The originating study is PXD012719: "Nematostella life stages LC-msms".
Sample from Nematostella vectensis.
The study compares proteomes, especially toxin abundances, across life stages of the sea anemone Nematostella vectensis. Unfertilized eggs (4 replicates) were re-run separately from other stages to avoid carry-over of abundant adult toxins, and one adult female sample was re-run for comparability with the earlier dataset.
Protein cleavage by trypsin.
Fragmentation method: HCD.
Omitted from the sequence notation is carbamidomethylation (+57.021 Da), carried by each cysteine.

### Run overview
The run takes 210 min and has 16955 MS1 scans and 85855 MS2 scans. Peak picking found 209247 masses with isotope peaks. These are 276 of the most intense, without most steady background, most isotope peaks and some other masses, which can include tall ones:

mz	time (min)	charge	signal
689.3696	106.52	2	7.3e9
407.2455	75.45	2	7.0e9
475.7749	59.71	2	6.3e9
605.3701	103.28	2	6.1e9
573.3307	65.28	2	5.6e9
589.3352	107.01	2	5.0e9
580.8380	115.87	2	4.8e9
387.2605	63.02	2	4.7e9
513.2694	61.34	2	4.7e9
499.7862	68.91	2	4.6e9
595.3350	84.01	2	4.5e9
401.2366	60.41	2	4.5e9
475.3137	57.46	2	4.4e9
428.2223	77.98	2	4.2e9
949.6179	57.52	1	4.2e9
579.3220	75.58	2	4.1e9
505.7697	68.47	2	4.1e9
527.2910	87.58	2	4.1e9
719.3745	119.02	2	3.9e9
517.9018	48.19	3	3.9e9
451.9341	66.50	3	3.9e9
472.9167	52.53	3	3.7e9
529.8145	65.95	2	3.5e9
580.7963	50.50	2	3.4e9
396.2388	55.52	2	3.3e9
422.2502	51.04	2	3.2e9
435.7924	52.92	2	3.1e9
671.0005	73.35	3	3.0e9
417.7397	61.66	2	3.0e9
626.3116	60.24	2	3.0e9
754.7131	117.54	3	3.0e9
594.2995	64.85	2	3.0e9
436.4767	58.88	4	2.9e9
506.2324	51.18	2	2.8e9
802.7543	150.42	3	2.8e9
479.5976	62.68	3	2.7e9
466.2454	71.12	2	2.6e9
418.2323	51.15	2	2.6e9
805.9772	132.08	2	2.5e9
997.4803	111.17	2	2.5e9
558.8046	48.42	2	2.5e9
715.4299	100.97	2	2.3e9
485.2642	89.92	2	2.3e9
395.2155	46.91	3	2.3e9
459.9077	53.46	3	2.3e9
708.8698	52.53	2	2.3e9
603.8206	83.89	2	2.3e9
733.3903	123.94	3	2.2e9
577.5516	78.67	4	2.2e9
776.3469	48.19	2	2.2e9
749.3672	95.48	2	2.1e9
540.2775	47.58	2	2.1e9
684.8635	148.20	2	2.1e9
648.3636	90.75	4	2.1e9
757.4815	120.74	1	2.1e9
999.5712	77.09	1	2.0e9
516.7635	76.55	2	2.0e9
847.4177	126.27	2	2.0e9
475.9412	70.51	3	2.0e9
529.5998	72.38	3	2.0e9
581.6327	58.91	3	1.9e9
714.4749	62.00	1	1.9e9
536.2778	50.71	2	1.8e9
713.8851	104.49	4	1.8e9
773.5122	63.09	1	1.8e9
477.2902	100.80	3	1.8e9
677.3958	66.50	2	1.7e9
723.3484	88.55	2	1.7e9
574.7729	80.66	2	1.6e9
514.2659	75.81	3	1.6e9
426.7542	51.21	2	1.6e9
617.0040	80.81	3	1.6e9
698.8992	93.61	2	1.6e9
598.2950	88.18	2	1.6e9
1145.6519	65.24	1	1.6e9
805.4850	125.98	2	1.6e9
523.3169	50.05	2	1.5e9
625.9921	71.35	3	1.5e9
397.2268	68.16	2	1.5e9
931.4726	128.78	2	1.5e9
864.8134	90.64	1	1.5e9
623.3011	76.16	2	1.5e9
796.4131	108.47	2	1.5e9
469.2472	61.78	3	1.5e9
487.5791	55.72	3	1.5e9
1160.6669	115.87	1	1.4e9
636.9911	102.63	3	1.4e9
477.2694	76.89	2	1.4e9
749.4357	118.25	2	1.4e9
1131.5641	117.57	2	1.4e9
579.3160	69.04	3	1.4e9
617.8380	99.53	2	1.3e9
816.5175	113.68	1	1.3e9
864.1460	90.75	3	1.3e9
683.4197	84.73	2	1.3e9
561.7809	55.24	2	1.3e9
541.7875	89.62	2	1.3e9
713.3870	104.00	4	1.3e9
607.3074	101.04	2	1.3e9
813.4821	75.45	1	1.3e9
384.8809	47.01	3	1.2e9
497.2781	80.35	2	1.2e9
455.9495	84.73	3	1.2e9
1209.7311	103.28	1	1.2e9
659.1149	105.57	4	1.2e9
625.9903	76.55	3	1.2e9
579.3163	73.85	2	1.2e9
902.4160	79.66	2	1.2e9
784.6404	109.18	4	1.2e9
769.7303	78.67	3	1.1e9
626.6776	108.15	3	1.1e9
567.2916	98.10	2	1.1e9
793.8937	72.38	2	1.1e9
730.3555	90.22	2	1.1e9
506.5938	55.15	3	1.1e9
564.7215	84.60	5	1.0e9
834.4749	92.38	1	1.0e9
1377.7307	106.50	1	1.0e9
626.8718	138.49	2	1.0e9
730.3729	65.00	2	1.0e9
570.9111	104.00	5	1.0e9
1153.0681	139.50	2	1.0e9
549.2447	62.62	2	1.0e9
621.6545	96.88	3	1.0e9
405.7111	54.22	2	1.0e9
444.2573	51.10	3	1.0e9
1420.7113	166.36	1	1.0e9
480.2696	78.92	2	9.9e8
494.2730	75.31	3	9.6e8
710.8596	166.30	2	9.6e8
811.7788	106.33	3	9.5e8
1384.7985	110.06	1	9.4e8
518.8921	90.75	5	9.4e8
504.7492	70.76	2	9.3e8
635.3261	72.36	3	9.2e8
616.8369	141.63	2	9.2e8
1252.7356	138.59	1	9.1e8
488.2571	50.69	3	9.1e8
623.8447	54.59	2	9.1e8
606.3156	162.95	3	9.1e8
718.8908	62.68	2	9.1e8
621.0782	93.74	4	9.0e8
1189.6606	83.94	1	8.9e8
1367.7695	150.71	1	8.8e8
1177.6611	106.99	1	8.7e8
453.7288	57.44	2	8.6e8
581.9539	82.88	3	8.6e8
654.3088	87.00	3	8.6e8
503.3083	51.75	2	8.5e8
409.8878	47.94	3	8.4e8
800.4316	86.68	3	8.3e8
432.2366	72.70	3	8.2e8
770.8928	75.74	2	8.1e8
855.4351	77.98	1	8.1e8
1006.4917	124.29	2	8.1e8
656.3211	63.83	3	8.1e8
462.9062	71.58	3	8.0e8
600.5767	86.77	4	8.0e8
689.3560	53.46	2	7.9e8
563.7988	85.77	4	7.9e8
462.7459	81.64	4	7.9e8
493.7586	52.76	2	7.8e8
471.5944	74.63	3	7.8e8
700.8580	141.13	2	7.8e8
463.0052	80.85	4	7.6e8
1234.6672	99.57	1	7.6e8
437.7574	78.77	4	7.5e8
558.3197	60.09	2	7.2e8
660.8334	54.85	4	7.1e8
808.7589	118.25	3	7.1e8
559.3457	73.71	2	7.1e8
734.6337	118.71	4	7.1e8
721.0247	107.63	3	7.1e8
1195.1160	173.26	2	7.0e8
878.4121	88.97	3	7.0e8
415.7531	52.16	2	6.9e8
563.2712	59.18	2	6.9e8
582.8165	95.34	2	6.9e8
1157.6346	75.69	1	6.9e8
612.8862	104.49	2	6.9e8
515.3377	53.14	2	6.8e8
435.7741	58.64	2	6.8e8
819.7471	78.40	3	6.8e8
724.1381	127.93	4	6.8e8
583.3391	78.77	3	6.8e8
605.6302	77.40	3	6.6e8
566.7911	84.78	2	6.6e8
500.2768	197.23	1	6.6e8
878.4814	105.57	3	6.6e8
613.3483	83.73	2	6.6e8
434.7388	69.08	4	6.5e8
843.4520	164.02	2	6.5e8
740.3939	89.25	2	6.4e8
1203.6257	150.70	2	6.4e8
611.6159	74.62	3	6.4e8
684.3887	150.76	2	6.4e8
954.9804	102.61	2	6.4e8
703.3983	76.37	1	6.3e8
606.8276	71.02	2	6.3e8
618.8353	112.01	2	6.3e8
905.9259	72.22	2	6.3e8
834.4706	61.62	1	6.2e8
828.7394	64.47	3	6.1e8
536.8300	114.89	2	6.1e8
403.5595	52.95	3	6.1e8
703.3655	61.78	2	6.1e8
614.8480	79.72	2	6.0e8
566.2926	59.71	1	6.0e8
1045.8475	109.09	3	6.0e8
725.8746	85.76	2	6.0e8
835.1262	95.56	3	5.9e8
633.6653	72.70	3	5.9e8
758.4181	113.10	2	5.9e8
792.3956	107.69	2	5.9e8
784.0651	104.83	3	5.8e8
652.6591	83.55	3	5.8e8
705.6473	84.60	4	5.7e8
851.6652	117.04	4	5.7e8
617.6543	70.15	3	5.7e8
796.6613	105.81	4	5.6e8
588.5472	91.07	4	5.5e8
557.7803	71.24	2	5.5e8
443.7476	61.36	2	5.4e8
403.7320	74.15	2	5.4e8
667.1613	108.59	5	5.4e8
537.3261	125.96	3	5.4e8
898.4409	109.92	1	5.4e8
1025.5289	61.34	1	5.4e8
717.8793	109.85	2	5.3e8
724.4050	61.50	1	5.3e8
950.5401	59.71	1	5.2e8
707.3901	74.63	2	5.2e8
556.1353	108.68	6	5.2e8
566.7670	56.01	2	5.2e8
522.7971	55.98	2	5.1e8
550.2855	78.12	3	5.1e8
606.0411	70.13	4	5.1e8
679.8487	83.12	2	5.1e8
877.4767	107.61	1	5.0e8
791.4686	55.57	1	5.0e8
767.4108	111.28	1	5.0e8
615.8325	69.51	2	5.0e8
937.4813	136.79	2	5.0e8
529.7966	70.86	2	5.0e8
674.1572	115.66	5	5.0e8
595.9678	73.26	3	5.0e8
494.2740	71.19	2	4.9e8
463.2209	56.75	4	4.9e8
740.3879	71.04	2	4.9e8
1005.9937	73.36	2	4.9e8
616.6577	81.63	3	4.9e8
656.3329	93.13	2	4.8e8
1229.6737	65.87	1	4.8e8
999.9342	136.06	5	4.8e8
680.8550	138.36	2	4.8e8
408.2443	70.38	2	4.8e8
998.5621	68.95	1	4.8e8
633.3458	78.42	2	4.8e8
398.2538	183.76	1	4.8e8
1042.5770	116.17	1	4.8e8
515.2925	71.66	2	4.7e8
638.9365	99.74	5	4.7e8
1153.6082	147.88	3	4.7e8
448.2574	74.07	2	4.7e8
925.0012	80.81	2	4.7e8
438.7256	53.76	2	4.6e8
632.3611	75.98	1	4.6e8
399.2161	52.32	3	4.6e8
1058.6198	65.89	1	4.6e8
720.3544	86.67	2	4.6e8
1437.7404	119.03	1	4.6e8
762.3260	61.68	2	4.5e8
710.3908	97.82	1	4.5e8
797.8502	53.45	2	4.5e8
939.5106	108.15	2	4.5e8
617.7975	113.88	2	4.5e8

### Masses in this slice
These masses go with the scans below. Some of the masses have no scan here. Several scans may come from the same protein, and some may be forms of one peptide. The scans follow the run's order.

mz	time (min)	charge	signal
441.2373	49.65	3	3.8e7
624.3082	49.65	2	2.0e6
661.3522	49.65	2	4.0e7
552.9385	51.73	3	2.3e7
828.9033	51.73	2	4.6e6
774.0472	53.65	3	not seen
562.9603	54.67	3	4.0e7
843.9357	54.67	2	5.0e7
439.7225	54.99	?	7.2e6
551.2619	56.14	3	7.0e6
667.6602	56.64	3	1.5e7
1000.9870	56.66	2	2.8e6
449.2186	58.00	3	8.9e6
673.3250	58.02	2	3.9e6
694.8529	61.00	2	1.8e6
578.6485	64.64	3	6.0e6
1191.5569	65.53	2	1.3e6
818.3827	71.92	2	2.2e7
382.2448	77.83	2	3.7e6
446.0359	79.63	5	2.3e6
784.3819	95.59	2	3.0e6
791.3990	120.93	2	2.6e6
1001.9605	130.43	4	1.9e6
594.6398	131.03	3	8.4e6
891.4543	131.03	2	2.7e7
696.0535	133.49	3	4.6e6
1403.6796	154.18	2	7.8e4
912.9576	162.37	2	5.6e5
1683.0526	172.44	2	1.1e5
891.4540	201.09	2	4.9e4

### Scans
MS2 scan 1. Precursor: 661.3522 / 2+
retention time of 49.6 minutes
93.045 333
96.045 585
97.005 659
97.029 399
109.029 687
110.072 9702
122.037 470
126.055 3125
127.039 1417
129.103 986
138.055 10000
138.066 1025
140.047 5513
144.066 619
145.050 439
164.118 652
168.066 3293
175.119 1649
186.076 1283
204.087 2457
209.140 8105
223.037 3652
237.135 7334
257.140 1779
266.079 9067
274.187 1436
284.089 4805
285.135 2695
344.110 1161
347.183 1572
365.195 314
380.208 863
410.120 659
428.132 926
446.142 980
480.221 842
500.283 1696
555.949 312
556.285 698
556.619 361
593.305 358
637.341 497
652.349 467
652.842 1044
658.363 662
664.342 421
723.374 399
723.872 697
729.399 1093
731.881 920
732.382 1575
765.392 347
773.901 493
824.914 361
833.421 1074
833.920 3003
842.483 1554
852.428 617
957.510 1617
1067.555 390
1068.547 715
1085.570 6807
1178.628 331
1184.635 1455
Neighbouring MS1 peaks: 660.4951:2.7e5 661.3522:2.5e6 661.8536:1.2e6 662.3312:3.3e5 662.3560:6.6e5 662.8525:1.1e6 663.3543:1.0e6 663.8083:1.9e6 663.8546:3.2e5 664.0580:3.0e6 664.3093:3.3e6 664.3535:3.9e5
Interpretation: HVQDLANQQIR
Certainty: 99%
Competing matches: nothing close
Peak identities:
immonium H: 110.072
y1: 175.119
a2: 209.140
b2: 237.135
b3-H2O: 347.183
b3: 365.195
b4: 480.221
b5: 593.305
precursor-H2O++: 652.349
precursor-NH3++: 652.842
y5: 658.363
b6: 664.342
y6: 729.399
y7: 842.483
y8: 957.510
y9-H2O: 1067.555
y9-NH3: 1068.547
y9: 1085.570
y10: 1184.635

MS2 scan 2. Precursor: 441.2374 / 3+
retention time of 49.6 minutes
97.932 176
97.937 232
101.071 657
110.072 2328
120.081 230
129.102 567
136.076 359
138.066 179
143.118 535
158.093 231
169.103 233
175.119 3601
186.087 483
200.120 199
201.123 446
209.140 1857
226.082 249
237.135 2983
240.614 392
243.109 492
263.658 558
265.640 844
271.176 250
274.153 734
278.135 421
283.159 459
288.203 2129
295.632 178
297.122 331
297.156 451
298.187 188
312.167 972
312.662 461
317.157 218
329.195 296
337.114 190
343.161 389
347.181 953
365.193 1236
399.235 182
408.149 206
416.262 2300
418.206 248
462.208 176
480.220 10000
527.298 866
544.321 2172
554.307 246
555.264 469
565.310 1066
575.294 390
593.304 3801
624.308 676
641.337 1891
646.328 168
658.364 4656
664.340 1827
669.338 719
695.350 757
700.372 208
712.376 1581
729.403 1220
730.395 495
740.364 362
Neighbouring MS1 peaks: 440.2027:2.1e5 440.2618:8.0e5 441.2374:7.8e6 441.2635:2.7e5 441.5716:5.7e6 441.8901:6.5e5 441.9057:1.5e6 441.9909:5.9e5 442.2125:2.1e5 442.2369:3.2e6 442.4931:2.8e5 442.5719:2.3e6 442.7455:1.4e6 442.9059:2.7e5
The same neutral mass as scan 1, in a different charge state and at about the same time. Recurring here: scan 1's b2, b3, b4, b5, b6, y1, y5 and y6.
Interpretation: HVQDLANQQIR
Certainty: 99%
Competing matches: nothing close
Peak identities:
immonium Q: 101.071
immonium H: 110.072
y1-NH3: 158.093
y1: 175.119
internal AN: 186.087
y3-NH3++: 200.120
a2: 209.140
b2: 237.135
b4++: 240.614
internal NQ: 243.109
y2-NH3: 271.176
y2: 288.203
b5++: 297.156
internal VQD: 343.161
b3-H2O: 347.181
b3: 365.193
y3-NH3: 399.235
y3: 416.262
b4-H2O: 462.208
b4: 480.220
y4-NH3: 527.298
y4: 544.321
a5: 565.310
b5-H2O: 575.294
b5: 593.304
y5-NH3: 641.337
b6-H2O: 646.328
y5: 658.364
b6: 664.340
y6-NH3: 712.376
y6: 729.403

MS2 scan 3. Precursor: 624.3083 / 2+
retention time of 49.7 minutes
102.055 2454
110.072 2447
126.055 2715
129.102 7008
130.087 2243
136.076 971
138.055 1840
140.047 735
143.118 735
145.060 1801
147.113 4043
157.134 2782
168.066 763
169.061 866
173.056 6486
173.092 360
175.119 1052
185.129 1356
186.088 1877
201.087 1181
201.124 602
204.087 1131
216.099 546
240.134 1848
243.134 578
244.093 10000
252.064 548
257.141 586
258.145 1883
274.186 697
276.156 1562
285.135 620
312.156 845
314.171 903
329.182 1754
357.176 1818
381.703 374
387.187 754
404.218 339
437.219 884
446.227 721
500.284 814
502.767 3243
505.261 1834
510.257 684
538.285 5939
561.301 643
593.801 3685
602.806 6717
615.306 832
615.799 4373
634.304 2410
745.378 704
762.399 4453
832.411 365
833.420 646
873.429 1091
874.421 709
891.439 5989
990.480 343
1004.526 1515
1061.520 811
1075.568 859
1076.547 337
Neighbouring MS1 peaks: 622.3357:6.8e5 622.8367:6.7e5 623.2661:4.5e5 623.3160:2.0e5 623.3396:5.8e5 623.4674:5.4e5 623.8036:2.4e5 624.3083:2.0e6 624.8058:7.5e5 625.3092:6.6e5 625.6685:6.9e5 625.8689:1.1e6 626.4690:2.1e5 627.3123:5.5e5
Interpretation: (+43.01)-EAIEKETQEK
Certainty: 90%
Competing matches: nothing close
Peak identities:
immonium E: 102.055
y1-H2O: 129.102
y1-NH3: 130.087
a1: 145.060
y1: 147.113
internal AI-CO: 157.134
b1: 173.056
internal AI: 185.129
a2: 216.099
internal IE: 243.134
b2: 244.093
y2-H2O: 258.145
y2: 276.156
internal AIE: 314.171
a3: 329.182
b3: 357.176
y6++: 381.703
y3-NH3: 387.187
y3: 404.218
y7-H2O++: 437.219
y7++: 446.227
y8++: 502.767
y4: 505.261
y9++: 538.285
precursor-H2O++: 615.306
precursor-NH3++: 615.799
y5: 634.304
y6-NH3: 745.378
y6: 762.399
y7-H2O: 873.429
y7-NH3: 874.421
y7: 891.439
y8: 1004.526
y9: 1075.568

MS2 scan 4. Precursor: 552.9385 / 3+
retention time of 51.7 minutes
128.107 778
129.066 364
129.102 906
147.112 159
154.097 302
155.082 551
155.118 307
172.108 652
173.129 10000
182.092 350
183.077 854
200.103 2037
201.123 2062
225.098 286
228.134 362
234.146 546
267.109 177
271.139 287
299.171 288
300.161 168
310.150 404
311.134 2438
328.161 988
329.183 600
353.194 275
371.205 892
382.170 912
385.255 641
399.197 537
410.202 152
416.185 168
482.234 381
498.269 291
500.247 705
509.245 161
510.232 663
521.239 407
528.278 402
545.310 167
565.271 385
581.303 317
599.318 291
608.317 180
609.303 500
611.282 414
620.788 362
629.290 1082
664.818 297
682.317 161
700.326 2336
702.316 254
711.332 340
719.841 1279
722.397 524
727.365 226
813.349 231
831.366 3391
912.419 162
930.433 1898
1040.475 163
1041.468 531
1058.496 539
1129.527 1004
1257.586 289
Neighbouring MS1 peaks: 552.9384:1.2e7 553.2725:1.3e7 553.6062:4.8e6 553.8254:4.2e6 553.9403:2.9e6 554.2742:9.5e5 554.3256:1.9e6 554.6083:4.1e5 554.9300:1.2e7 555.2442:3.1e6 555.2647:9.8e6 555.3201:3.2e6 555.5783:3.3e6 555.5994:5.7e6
Interpretation: TVQAQAQVMAEEHSK
Certainty: 99%
Competing matches: nothing close
Peak identities:
y1-H2O: 129.102
y1: 147.112
internal QA-CO: 172.108
a2: 173.129
internal QA: 200.103
b2: 201.123
internal HS: 225.098
internal VQ: 228.134
y2: 234.146
internal EH: 267.109
internal AQA: 271.139
internal VQA: 299.171
internal QAQ: 328.161
b3: 329.183
y3-H2O: 353.194
y3: 371.205
internal QAQA: 399.197
y7++: 416.185
y4-H2O: 482.234
y4: 500.247
y9-NH3++: 521.239
b5: 528.278
y10++: 565.271
b6-H2O: 581.303
b6: 599.318
y5-H2O: 611.282
y11-NH3++: 620.788
y5: 629.290
y12++: 664.818
y6-H2O: 682.317
y6: 700.326
y13-H2O++: 719.841
b7: 727.365
y7-H2O: 813.349
y7: 831.366
y8-H2O: 912.419
y8: 930.433
y9-H2O: 1040.475
y9-NH3: 1041.468
y9: 1058.496
y10: 1129.527
y11: 1257.586

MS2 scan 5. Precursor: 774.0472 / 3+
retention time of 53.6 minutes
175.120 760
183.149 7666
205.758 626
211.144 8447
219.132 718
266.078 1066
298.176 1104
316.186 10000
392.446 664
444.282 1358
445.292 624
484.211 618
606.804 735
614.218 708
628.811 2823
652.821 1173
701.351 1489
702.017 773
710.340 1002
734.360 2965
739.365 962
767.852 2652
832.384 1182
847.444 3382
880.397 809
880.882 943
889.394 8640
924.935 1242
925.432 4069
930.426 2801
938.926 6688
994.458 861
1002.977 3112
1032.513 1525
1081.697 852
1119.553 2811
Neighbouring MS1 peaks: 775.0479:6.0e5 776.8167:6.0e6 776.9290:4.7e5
Interpretation: YRTAGNAIGQSHYDENVKPLS
Certainty: 99%
Competing matches: nothing close
Peak identities:
internal PL-CO: 183.149
internal PL: 211.144
y2: 219.132
y3-H2O: 298.176
y3: 316.186
y4: 444.282
b12++: 628.811
b13++: 710.340
b7: 734.360
b14++: 767.852
b15++: 832.384
b8: 847.444
b16-H2O++: 880.397
b16-NH3++: 880.882
b16++: 889.394
b17-NH3++: 930.426
b17++: 938.926
b18-NH3++: 994.458
b18++: 1002.977
b10: 1032.513
b11: 1119.553

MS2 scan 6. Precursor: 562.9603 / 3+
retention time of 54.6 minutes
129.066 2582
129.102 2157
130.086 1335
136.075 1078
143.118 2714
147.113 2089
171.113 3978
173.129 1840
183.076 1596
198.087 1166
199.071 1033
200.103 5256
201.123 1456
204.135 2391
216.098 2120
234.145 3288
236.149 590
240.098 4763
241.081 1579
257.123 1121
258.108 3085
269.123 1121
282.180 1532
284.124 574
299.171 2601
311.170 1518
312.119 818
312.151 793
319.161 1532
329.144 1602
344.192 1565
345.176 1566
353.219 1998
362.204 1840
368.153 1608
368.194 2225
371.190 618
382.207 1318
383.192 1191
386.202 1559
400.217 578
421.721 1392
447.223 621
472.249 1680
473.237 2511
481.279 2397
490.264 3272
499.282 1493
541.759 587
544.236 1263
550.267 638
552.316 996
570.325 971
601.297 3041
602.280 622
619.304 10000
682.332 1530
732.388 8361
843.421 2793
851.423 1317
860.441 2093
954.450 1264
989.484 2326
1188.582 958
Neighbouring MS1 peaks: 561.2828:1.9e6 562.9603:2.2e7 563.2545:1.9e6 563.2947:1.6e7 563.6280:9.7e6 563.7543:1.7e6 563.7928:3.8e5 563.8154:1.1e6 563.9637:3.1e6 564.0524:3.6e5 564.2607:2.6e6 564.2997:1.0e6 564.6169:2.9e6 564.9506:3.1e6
Interpretation: VAQSIAQEQIEQQSK
Certainty: 99%
Competing matches: nothing close
Peak identities:
y1-H2O: 129.102
y1-NH3: 130.086
a2: 143.118
y1: 147.113
b2: 171.113
internal SI-CO: 173.129
internal QS-H2O: 198.087
internal AQ: 200.103
internal SI: 201.123
internal QS: 216.098
y2: 234.145
internal QE-H2O: 240.098
internal QQ: 257.123
internal QE: 258.108
b3: 299.171
internal AQE: 329.144
y3-H2O: 344.192
y3-NH3: 345.176
y3: 362.204
b4-H2O: 368.194
internal EQI: 371.190
b4: 386.202
internal AQSI: 400.217
y7-H2O++: 421.721
y4-H2O: 472.249
y4-NH3: 473.237
b5-H2O: 481.279
y4: 490.264
b5: 499.282
y9-H2O++: 550.267
b6-H2O: 552.316
b6: 570.325
y5-H2O: 601.297
y5-NH3: 602.280
y5: 619.304
y6: 732.388
y7-NH3: 843.421
y7: 860.441
y8: 989.484
y10: 1188.582

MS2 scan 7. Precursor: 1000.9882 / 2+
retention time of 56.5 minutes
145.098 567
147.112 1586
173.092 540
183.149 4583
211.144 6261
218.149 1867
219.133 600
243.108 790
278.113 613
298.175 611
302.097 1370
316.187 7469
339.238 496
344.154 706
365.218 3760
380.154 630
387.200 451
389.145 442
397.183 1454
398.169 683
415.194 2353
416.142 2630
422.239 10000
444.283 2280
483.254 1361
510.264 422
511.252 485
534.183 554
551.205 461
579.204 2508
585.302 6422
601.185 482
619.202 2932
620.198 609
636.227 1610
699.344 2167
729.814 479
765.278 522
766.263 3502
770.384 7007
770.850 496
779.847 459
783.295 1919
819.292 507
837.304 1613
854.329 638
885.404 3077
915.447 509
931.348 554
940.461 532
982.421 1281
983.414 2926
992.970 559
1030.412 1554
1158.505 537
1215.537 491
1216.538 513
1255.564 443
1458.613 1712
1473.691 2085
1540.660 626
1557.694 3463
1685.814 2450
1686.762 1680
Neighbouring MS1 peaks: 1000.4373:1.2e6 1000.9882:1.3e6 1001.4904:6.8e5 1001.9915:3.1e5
Compared with scan 5, the neutral mass is about 319.16 Da lighter. The peaks in common include scan 5's y2, y3 and y4. Shifted by that mass, divided by the ion's charge: scan 5's b7 to 415.194 (b5 here), b16++ to 729.814 (b14++ here).
Interpretation: TAGNAIGQSHYDENVKPLS
Certainty: 99%
Competing matches: nothing close
Peak identities:
a2: 145.098
b2: 173.092
y2: 219.133
internal AGN: 243.108
y3-H2O: 298.175
y3: 316.187
internal KPL: 339.238
b4: 344.154
a5: 387.200
b5-H2O: 397.183
b5-NH3: 398.169
b5: 415.194
y4: 444.283
b6-H2O: 510.264
b6-NH3: 511.252
b7: 585.302
b14++: 729.814
b12: 1215.537
b12 M+1: 1216.538
b14: 1458.613
y13: 1473.691
b15-NH3: 1540.660
b15: 1557.694
b16: 1685.814

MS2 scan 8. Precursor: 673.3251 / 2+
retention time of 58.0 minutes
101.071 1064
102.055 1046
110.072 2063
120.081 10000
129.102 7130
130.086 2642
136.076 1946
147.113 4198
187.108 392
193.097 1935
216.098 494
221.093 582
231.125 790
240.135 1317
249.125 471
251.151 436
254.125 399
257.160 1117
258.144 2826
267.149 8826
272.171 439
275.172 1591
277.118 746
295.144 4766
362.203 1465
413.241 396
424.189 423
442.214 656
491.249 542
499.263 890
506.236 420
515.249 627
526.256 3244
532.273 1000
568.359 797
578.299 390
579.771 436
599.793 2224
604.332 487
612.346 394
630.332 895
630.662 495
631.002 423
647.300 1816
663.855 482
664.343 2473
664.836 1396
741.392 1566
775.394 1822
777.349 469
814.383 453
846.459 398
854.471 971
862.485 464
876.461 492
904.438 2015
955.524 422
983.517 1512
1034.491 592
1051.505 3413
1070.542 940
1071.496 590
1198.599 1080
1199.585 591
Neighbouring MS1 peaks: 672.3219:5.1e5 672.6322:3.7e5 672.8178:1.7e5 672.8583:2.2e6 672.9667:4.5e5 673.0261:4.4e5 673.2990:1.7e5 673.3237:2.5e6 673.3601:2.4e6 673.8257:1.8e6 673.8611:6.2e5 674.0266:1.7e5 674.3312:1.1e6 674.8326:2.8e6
Interpretation: FFFEKDQEQK
Certainty: 99%
Competing matches: nothing close
Peak identities:
immonium Q: 101.071
immonium E: 102.055
immonium F: 120.081
y1-H2O: 129.102
y1-NH3: 130.086
y1: 147.113
internal FE-CO: 249.125
y2-H2O: 257.160
y2-NH3: 258.144
a2: 267.149
y2: 275.172
internal FE: 277.118
b2: 295.144
internal FFE: 424.189
b3: 442.214
y4-NH3: 515.249
y8++: 526.256
y4: 532.273
y9++: 599.793
y5: 647.300
y6: 775.394
b6: 814.383
y7: 904.438
y8: 1051.505

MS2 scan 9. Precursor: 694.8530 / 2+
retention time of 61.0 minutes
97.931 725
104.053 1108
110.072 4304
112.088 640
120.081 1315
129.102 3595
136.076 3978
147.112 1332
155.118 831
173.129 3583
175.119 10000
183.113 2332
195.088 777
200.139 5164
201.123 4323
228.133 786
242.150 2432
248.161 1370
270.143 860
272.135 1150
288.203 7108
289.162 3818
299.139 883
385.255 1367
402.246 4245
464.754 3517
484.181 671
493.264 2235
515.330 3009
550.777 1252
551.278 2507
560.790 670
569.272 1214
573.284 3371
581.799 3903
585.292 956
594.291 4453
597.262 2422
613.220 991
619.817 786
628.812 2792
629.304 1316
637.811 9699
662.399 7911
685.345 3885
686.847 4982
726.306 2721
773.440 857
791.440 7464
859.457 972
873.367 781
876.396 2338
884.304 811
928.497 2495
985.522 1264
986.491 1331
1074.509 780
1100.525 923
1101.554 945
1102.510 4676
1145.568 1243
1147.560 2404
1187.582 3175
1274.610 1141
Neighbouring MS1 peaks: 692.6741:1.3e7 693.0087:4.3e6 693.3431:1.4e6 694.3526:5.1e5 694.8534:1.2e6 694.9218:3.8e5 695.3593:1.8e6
Interpretation: QILSAESEELNR
Certainty: 70%
Competing matches: nothing close
Peak identities:
immonium R-NH3: 112.088
y1: 175.119
b2: 242.150
y2-NH3: 272.135
y2: 289.162
y3: 402.246
y10: 1147.560

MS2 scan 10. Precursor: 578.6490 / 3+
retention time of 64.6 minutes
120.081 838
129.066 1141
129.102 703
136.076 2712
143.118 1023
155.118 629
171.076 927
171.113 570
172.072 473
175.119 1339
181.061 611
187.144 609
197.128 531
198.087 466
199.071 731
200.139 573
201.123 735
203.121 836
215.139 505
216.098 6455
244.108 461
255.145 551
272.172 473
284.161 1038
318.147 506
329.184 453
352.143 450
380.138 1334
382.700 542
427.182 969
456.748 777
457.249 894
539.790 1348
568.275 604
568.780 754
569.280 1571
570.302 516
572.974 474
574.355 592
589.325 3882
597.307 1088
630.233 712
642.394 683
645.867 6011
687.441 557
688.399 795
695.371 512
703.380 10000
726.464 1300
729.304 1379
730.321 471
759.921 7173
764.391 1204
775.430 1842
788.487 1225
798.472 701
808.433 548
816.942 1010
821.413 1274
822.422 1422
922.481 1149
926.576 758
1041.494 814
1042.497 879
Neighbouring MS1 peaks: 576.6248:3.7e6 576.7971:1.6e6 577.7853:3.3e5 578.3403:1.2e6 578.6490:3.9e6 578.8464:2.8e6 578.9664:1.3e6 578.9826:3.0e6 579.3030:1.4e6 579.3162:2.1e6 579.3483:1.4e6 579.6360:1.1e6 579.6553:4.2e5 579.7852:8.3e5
Interpretation: TNIDIVRPVEGGPNPR
Certainty: 99%
Competing matches: nothing close
Peak identities:
y1: 175.119
internal PV: 197.128
b2-H2O: 198.087
b2-NH3: 199.071
b2: 216.098
y2-NH3: 255.145
y2: 272.172
b3: 329.184
b4-NH3: 427.182
y10++: 539.790
precursor-NH3+++: 572.974
y11++: 589.325
y6: 597.307
y12++: 645.867
y13++: 703.380
y14++: 759.921
y15-NH3++: 808.433
y15++: 816.942
y9: 922.481

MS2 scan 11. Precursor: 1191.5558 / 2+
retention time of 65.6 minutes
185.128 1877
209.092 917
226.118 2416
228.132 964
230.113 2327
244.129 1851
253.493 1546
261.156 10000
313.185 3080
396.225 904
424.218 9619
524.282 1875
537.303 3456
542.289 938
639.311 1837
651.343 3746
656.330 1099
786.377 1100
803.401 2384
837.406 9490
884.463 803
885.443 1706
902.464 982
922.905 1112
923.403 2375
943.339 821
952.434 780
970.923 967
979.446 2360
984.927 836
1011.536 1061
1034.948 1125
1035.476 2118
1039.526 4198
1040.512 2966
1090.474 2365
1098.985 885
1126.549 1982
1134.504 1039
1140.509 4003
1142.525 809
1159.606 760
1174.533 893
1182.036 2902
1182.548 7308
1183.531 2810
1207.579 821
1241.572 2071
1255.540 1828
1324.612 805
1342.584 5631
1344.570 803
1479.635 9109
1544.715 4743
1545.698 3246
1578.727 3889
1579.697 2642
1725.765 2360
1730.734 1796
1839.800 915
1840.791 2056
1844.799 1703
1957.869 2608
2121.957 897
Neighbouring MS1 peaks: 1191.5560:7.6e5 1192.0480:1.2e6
Interpretation: LAQTQNFVHSDTSDGENLYNK as its M+1 isotope
Certainty: 99%
Competing matches: nothing close
Peak identities:
b2: 185.128
internal NL: 228.132
internal QT: 230.113
y2-NH3: 244.129
y2: 261.156
b3: 313.185
b4-H2O: 396.225
y3: 424.218
b5-H2O: 524.282
y4: 537.303
b5: 542.289
b6-NH3: 639.311
y5: 651.343
b6: 656.330
b7-NH3: 786.377
b7: 803.401
y7: 837.406
b8-H2O: 884.463
b8-NH3: 885.443
b8: 902.464
b17++: 922.905
b17++ M+1: 923.403
y8: 952.434
b18-NH3++: 970.923
b18++: 979.446
a9: 1011.536
y18++: 1034.948
b9: 1039.526
y19-NH3++: 1090.474
y19++: 1098.985
b10: 1126.549
y20++: 1134.504
y10: 1140.509
precursor-H2O++: 1182.036
precursor-NH3++: 1182.548
b11: 1241.572
y11: 1255.540
b12-H2O: 1324.612
y12: 1342.584
y13: 1479.635
b14: 1544.715
y15: 1725.765
b16: 1730.734
y16: 1839.800
y16 M+1: 1840.791
b17: 1844.799
b18: 1957.869

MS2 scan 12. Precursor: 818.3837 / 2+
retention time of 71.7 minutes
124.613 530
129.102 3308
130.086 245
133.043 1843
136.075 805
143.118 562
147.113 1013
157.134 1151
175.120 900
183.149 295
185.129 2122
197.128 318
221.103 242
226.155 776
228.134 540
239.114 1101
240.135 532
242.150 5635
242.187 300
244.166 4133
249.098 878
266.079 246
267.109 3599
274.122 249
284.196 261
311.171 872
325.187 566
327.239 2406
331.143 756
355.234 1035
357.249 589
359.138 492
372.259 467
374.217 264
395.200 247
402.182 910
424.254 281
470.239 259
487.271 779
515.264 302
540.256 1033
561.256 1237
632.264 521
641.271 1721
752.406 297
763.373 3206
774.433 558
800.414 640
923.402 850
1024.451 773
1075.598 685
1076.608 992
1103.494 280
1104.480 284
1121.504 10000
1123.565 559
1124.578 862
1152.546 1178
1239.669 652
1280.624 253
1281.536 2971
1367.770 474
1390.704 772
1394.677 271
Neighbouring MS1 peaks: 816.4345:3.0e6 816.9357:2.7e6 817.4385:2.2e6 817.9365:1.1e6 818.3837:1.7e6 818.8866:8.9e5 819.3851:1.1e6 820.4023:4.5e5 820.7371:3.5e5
Interpretation: LAGLCPTCPYEQAR
Certainty: 99%
Competing matches: nothing close
Peak identities:
immonium C(cam): 133.043
immonium Y: 136.075
a2: 157.134
y1: 175.120
b2: 185.129
b3: 242.150
internal LC: 274.122
a4: 327.239
internal GLC: 331.143
b4: 355.234
internal CPT: 359.138
y3: 374.217
internal AGLC: 402.182
a5: 487.271
b5: 515.264
y9++: 561.256
y10-H2O++: 632.264
y10++: 641.271
y6: 763.373
y7: 923.402
y8: 1024.451
y9-H2O: 1103.494
y9-NH3: 1104.480
y9: 1121.504
y10: 1281.536

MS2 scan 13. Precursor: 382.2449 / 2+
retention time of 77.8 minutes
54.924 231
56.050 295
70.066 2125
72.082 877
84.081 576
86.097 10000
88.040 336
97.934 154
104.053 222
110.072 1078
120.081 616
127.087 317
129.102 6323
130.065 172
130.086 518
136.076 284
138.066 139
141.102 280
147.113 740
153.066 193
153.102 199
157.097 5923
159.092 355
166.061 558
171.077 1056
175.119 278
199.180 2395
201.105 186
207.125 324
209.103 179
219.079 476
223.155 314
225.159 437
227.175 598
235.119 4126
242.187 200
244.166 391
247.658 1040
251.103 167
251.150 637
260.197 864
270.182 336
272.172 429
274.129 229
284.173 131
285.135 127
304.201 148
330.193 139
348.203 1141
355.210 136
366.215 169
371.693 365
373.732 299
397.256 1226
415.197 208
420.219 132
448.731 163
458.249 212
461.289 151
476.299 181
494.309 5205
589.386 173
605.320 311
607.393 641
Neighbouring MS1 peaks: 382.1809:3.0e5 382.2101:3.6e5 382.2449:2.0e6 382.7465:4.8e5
Interpretation: no reliable match

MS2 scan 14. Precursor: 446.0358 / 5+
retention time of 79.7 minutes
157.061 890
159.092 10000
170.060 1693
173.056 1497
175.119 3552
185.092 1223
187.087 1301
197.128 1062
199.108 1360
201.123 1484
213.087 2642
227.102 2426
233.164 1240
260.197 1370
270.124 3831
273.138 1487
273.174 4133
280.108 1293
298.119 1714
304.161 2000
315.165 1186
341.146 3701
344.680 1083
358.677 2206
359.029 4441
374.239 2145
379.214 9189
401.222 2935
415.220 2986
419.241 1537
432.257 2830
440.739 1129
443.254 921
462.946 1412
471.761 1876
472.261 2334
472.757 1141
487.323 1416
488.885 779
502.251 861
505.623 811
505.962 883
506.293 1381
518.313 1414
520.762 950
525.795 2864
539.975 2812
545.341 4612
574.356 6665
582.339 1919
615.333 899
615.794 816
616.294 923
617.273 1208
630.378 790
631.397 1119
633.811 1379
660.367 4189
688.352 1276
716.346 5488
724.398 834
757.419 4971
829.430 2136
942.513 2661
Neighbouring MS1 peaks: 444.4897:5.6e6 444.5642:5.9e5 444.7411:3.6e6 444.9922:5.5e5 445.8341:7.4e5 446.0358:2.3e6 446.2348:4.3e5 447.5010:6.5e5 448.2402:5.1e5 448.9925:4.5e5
Interpretation: VDIHNHILPENWPDLKER as its M+1 isotope
Certainty: 98%
Competing matches: nothing close
Peak identities:
immonium W: 159.092
y1: 175.119
internal PD-CO: 185.092
internal PE-CO: 199.108
internal PD: 213.087
internal PE: 227.102
y4++: 273.174
y2: 304.161
internal PEN: 341.146
b6++: 358.677
y6++: 379.214
b7++: 415.220
y3: 432.257
b8++: 471.761
b8++ M+1: 472.261
internal IHNH: 502.251
y8-NH3++: 520.762
y4: 545.341
y10-NH3++: 633.811
y5: 660.367
a6: 688.352
b6: 716.346
y6: 757.419
b7: 829.430
b8: 942.513

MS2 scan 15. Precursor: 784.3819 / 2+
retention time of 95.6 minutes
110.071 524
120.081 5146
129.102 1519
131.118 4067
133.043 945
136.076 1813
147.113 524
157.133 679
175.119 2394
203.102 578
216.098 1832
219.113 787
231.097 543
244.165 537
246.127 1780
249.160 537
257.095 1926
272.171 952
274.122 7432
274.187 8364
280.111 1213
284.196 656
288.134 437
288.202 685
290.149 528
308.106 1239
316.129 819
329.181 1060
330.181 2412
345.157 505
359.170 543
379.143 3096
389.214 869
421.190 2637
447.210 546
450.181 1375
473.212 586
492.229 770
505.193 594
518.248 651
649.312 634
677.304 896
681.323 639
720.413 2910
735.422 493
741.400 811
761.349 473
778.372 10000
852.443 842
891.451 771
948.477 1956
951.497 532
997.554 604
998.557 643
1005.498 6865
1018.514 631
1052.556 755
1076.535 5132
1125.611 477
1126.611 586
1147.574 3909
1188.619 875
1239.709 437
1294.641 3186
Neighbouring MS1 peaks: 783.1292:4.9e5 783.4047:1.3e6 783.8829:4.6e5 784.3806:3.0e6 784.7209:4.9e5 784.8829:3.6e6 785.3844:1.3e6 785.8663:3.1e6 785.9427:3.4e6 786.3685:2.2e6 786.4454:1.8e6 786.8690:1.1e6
Interpretation: LCFAAGGIPYEDVR
Certainty: 99%
Competing matches: nothing close
Peak identities:
immonium F: 120.081
immonium C(cam): 133.043
immonium Y: 136.076
y1: 175.119
internal FA: 219.113
a2: 246.127
b2: 274.122
y2: 274.187
internal CF-CO: 280.111
internal FAA: 290.149
internal CF: 308.106
internal CFA: 379.143
y3: 389.214
b3: 421.190
internal CFAA: 450.181
b4: 492.229
internal PYED: 505.193
a7: 649.312
b7: 677.304
y5: 681.323
y6-NH3: 761.349
y6: 778.372
y7: 891.451
y8: 948.477
y9: 1005.498
y10: 1076.535
y11: 1147.574
y12: 1294.641

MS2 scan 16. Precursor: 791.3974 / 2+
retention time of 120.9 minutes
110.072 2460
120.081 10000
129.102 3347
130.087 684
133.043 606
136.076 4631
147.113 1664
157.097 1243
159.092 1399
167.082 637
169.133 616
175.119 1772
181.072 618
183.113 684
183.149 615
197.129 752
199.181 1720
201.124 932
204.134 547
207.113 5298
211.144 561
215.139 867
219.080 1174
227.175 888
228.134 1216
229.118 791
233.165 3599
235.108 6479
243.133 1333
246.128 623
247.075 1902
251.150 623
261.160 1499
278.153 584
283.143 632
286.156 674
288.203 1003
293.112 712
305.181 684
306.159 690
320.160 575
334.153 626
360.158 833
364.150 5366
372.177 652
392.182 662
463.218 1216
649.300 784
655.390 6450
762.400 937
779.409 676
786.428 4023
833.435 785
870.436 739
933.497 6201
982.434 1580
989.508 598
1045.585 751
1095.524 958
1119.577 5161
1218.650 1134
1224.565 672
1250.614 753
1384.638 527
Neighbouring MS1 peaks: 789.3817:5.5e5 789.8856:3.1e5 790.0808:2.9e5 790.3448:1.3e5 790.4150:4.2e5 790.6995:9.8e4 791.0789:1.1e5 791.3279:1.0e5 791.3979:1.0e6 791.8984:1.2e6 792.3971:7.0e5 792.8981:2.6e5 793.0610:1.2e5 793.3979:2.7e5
Interpretation: AYEVWFMPVVNAR
Certainty: 99%
Competing matches: nothing close
Peak identities:
immonium F: 120.081
immonium Y: 136.076
immonium W: 159.092
internal PV-CO: 169.133
y1: 175.119
internal PV: 197.129
internal EV-CO: 201.124
a2: 207.113
internal EV: 229.118
b2: 235.108
internal VW: 286.156
internal YE: 293.112
internal WF-CO: 306.159
internal WF: 334.153
b3: 364.150
internal YEV: 392.182
b4: 463.218
b5: 649.300
y6: 655.390
y7: 786.428
y8: 933.497
y9: 1119.577
y10: 1218.650

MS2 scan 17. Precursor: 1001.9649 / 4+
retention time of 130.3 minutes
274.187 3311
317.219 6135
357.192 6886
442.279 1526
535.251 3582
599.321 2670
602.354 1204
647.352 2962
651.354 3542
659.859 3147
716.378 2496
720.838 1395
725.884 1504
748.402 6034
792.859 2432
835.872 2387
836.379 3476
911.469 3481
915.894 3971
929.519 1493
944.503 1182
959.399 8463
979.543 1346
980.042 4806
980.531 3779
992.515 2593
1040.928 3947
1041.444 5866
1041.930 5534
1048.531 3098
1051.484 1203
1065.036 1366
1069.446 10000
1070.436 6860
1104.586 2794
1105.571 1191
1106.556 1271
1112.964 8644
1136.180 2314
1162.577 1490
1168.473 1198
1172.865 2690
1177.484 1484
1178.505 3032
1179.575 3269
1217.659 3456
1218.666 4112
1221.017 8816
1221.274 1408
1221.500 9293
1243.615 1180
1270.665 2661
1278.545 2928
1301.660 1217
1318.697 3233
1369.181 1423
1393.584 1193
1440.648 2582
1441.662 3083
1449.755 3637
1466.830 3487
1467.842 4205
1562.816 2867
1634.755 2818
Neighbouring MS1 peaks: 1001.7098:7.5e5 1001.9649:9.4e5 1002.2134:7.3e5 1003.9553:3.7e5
Interpretation: unknown

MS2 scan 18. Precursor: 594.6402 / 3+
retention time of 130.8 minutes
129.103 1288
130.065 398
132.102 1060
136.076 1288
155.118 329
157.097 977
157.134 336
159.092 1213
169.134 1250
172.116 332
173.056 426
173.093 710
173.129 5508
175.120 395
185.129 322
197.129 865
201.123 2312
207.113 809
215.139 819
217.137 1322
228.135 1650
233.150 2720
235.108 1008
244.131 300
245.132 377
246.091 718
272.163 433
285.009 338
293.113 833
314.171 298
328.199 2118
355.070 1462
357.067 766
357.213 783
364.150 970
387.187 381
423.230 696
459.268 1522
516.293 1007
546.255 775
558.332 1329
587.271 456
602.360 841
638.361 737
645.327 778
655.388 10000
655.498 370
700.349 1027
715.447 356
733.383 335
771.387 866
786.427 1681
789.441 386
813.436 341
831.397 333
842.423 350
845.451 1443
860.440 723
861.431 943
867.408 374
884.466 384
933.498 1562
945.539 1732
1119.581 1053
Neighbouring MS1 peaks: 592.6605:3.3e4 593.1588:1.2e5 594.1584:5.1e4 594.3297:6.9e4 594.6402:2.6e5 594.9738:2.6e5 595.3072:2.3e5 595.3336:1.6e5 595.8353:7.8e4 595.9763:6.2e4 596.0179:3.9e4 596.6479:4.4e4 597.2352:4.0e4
Against scan 16, this peptide measures about 200.12 Da heavier. The peaks in common include scan 16's y1, y6, y7, y8 and y9.
Interpretation: SIAYEVWFMPVVNAR
Certainty: 99%
Competing matches: nothing close
Peak identities:
immonium Y: 136.076
internal IA-CO: 157.134
immonium W: 159.092
internal PV-CO: 169.134
a2: 173.129
y1: 175.120
internal IA: 185.129
internal PV: 197.129
b2: 201.123
internal AY-CO: 207.113
internal AY: 235.108
b3: 272.163
internal YE: 293.113
y6++: 328.199
internal AYE: 364.150
y4: 459.268
b5-H2O: 546.255
y5: 558.332
y6-NH3: 638.361
b6-H2O: 645.327
y6: 655.388
y7: 786.427
b7-H2O: 831.397
y8: 933.498
y9: 1119.581

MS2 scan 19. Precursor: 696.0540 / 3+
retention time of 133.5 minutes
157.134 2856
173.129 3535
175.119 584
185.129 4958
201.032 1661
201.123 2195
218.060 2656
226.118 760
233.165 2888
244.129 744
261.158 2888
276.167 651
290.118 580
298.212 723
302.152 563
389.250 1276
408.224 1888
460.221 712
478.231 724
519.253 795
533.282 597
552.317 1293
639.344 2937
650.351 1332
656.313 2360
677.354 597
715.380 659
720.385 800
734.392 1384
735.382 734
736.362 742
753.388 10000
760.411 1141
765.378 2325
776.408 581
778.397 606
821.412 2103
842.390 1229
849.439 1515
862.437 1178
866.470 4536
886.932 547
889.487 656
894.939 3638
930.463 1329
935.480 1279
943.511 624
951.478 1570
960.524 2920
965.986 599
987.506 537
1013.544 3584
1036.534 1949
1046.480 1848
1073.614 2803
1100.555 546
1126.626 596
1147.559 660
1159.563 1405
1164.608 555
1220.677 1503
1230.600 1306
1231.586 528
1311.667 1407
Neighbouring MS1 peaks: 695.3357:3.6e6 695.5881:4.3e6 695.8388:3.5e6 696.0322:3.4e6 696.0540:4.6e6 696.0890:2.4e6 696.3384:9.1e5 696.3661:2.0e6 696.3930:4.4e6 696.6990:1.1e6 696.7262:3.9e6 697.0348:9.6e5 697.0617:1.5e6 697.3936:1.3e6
Interpretation: SLLNPHNLALFINSYITR
Certainty: 99%
Competing matches: nothing close
Peak identities:
internal LA-CO: 157.134
a2: 173.129
y1: 175.119
internal LA: 185.129
b2: 201.123
internal LF-CO: 233.165
internal LF: 261.158
y2: 276.167
internal LAL: 298.212
y3: 389.250
internal INSY: 478.231
internal PHNLA: 533.282
y4: 552.317
y5: 639.344
y6-H2O: 735.382
y6-NH3: 736.362
y6: 753.388
b7: 776.408
y7: 866.470
b8: 889.487
y16++: 943.511
b9: 960.524
y8: 1013.544
b10: 1073.614
y9: 1126.626
b11: 1220.677

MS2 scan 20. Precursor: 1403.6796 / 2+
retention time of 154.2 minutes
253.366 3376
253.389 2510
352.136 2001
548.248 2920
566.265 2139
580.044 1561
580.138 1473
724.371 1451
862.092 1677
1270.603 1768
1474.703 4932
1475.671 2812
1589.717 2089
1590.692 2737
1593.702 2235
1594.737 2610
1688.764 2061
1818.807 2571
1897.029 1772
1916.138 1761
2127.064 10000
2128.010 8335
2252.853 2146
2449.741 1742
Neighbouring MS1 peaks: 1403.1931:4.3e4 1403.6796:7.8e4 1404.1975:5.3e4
Interpretation: TIMGYLPVLEVDGIQ(+0.98)YCESMAIFR
Certainty: 70%
Competing matches: nothing close
Peak identities:
internal MGY: 352.136
b5: 566.265
y12: 1475.671
y13: 1590.692
y15: 1818.807
y18: 2128.010

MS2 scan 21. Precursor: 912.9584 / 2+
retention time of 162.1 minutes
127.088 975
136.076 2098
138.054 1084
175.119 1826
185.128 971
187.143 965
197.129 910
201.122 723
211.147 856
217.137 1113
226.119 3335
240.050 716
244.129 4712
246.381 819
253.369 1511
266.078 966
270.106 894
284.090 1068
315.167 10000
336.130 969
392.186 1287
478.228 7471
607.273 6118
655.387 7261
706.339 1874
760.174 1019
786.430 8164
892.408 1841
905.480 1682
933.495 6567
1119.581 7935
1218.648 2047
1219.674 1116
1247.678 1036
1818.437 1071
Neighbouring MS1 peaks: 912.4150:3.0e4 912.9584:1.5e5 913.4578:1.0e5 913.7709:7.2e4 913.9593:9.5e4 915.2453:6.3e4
Compared with scan 18, this peptide measures about 43.00 Da heavier. Recurring here: that scan's y1, y6, y7, y8 and y9. Shifted by that mass: that scan's b2 to 244.129, b3 to 315.167.
Interpretation: (+43.01)-SIAYEVWFMPVVNAR
Certainty: 90%
Competing matches: nothing close
Peak identities:
immonium Y: 136.076
y1: 175.119
internal IA: 185.128
internal PV: 197.129
b2-H2O: 226.119
b2: 244.129
b3: 315.167
b4: 478.228
b5: 607.273
y6: 655.387
b6: 706.339
y7: 786.430
y8: 933.495
y9: 1119.581
y10: 1218.648

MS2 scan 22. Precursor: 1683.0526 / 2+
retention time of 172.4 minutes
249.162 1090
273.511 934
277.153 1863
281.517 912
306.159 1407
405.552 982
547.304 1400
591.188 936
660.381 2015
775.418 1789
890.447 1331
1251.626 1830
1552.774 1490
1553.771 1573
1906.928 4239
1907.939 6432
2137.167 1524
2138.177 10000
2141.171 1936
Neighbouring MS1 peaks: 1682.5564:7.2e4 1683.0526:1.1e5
Interpretation: not identified

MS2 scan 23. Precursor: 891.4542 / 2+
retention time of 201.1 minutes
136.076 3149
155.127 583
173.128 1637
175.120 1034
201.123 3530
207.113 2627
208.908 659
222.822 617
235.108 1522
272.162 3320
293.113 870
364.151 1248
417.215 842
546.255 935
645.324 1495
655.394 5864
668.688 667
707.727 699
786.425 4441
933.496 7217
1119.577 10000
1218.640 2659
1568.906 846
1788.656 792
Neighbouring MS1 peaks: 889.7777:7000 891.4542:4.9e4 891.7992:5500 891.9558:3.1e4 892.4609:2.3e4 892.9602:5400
The same neutral mass as scan 18, in a different charge state, but 70 min later. Recurring here: that scan's b2, b3, y1, y6, y7, y8 and y9.
Interpretation: SIAYEVWFMPVVNAR
Certainty: 99%
Competing matches: nothing close
Peak identities:
immonium Y: 136.076
a2: 173.128
y1: 175.120
b2: 201.123
internal AY-CO: 207.113
internal AY: 235.108
b3: 272.162
internal YE: 293.113
internal AYE: 364.151
b4-H2O: 417.215
b5-H2O: 546.255
b6-H2O: 645.324
y6: 655.394
y7: 786.425
y8: 933.496
y9: 1119.577
y10: 1218.640

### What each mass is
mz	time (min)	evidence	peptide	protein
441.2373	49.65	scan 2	HVQDLANQQIR	Uncharacterized protein (A7SA31)
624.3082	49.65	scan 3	(+43.01)-EAIEKETQEK	Uncharacterized protein (A7SA31)
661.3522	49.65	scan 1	HVQDLANQQIR	Uncharacterized protein (A7SA31)
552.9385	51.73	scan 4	TVQAQAQVMAEEHSK	Uncharacterized protein (A7SA31)
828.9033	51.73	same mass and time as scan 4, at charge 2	TVQAQAQVMAEEHSK	Uncharacterized protein (A7SA31)
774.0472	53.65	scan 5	YRTAGNAIGQSHYDENVKPLS	ShKT domain-containing protein (A7T1T5)
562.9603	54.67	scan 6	VAQSIAQEQIEQQSK	Uncharacterized protein (A7SA31)
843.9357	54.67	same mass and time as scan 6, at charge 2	VAQSIAQEQIEQQSK	Uncharacterized protein (A7SA31)
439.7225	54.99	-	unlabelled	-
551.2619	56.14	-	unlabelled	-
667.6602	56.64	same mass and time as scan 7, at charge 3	TAGNAIGQSHYDENVKPLS	ShKT domain-containing protein (A7T1T5)
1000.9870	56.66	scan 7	TAGNAIGQSHYDENVKPLS	ShKT domain-containing protein (A7T1T5)
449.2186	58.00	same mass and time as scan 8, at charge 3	FFFEKDQEQK	glutathione transferase (A7RT47)
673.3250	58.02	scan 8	FFFEKDQEQK	glutathione transferase (A7RT47)
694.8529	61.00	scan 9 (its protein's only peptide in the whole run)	QILSAESEELNR (uncertain)	Mediator of RNA polymerase II transcription subunit 23 (A7T635), if the peptide is right (rests on one peptide)
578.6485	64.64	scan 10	TNIDIVRPVEGGPNPR	Protein NDRG3 (A7S803)
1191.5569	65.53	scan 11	LAQTQNFVHSDTSDGENLYNK as its M+1 isotope	ShKT domain-containing protein (A7T1T5)
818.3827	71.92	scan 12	LAGLCPTCPYEQAR	glutathione transferase (A7RT47)
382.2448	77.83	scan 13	unlabelled	-
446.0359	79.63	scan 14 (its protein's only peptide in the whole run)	VDIHNHILPENWPDLKER as its M+1 isotope	2-amino-3-carboxymuconate-6-semialdehyde decarboxylase (A7SPM0) (rests on one peptide)
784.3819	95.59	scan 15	LCFAAGGIPYEDVR	glutathione transferase (A7RT47)
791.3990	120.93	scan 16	AYEVWFMPVVNAR	Uncharacterized protein (A7SA31)
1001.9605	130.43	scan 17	unlabelled	-
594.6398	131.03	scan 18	SIAYEVWFMPVVNAR	Uncharacterized protein (A7SA31)
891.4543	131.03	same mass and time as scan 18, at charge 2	SIAYEVWFMPVVNAR	Uncharacterized protein (A7SA31)
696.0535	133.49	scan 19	SLLNPHNLALFINSYITR	Protein NDRG3 (A7S803)
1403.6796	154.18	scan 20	TIMGYLPVLEVDGIQ(+0.98)YCESMAIFR (uncertain)	glutathione transferase (A7RT47), if the peptide is right
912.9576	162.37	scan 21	(+43.01)-SIAYEVWFMPVVNAR	Uncharacterized protein (A7SA31)
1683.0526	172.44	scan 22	unlabelled	-
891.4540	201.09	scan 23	SIAYEVWFMPVVNAR	Uncharacterized protein (A7SA31)

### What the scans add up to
- Scans 1, 2, 3, 4, 6, 16, 18, 21 and 23: 6 peptides of Uncharacterized protein (NEMVEDRAFT_v1g243880, A7SA31). These scans cover residues 24-38, 87-97, 115-124, 134-148 and 185-199 of its 302 residues.
- Scans 5, 7 and 11: 3 peptides of ShKT domain-containing protein (NEMVEDRAFT_v1g221063, A7T1T5). These scans cover residues 122-142 and 214-234 of its 234 residues.
- Scans 8, 12 and 15: 3 peptides of glutathione transferase (NEMVEDRAFT_v1g236609, A7RT47). These scans cover residues 20-33, 76-89 and 107-116 of its 208 residues. Scan 20 may belong here too.
- Scans 10 and 19: 2 peptides of Protein NDRG3 (NEMVEDRAFT_v1g208197, A7S803). These scans cover residues 176-209 of its 327 residues.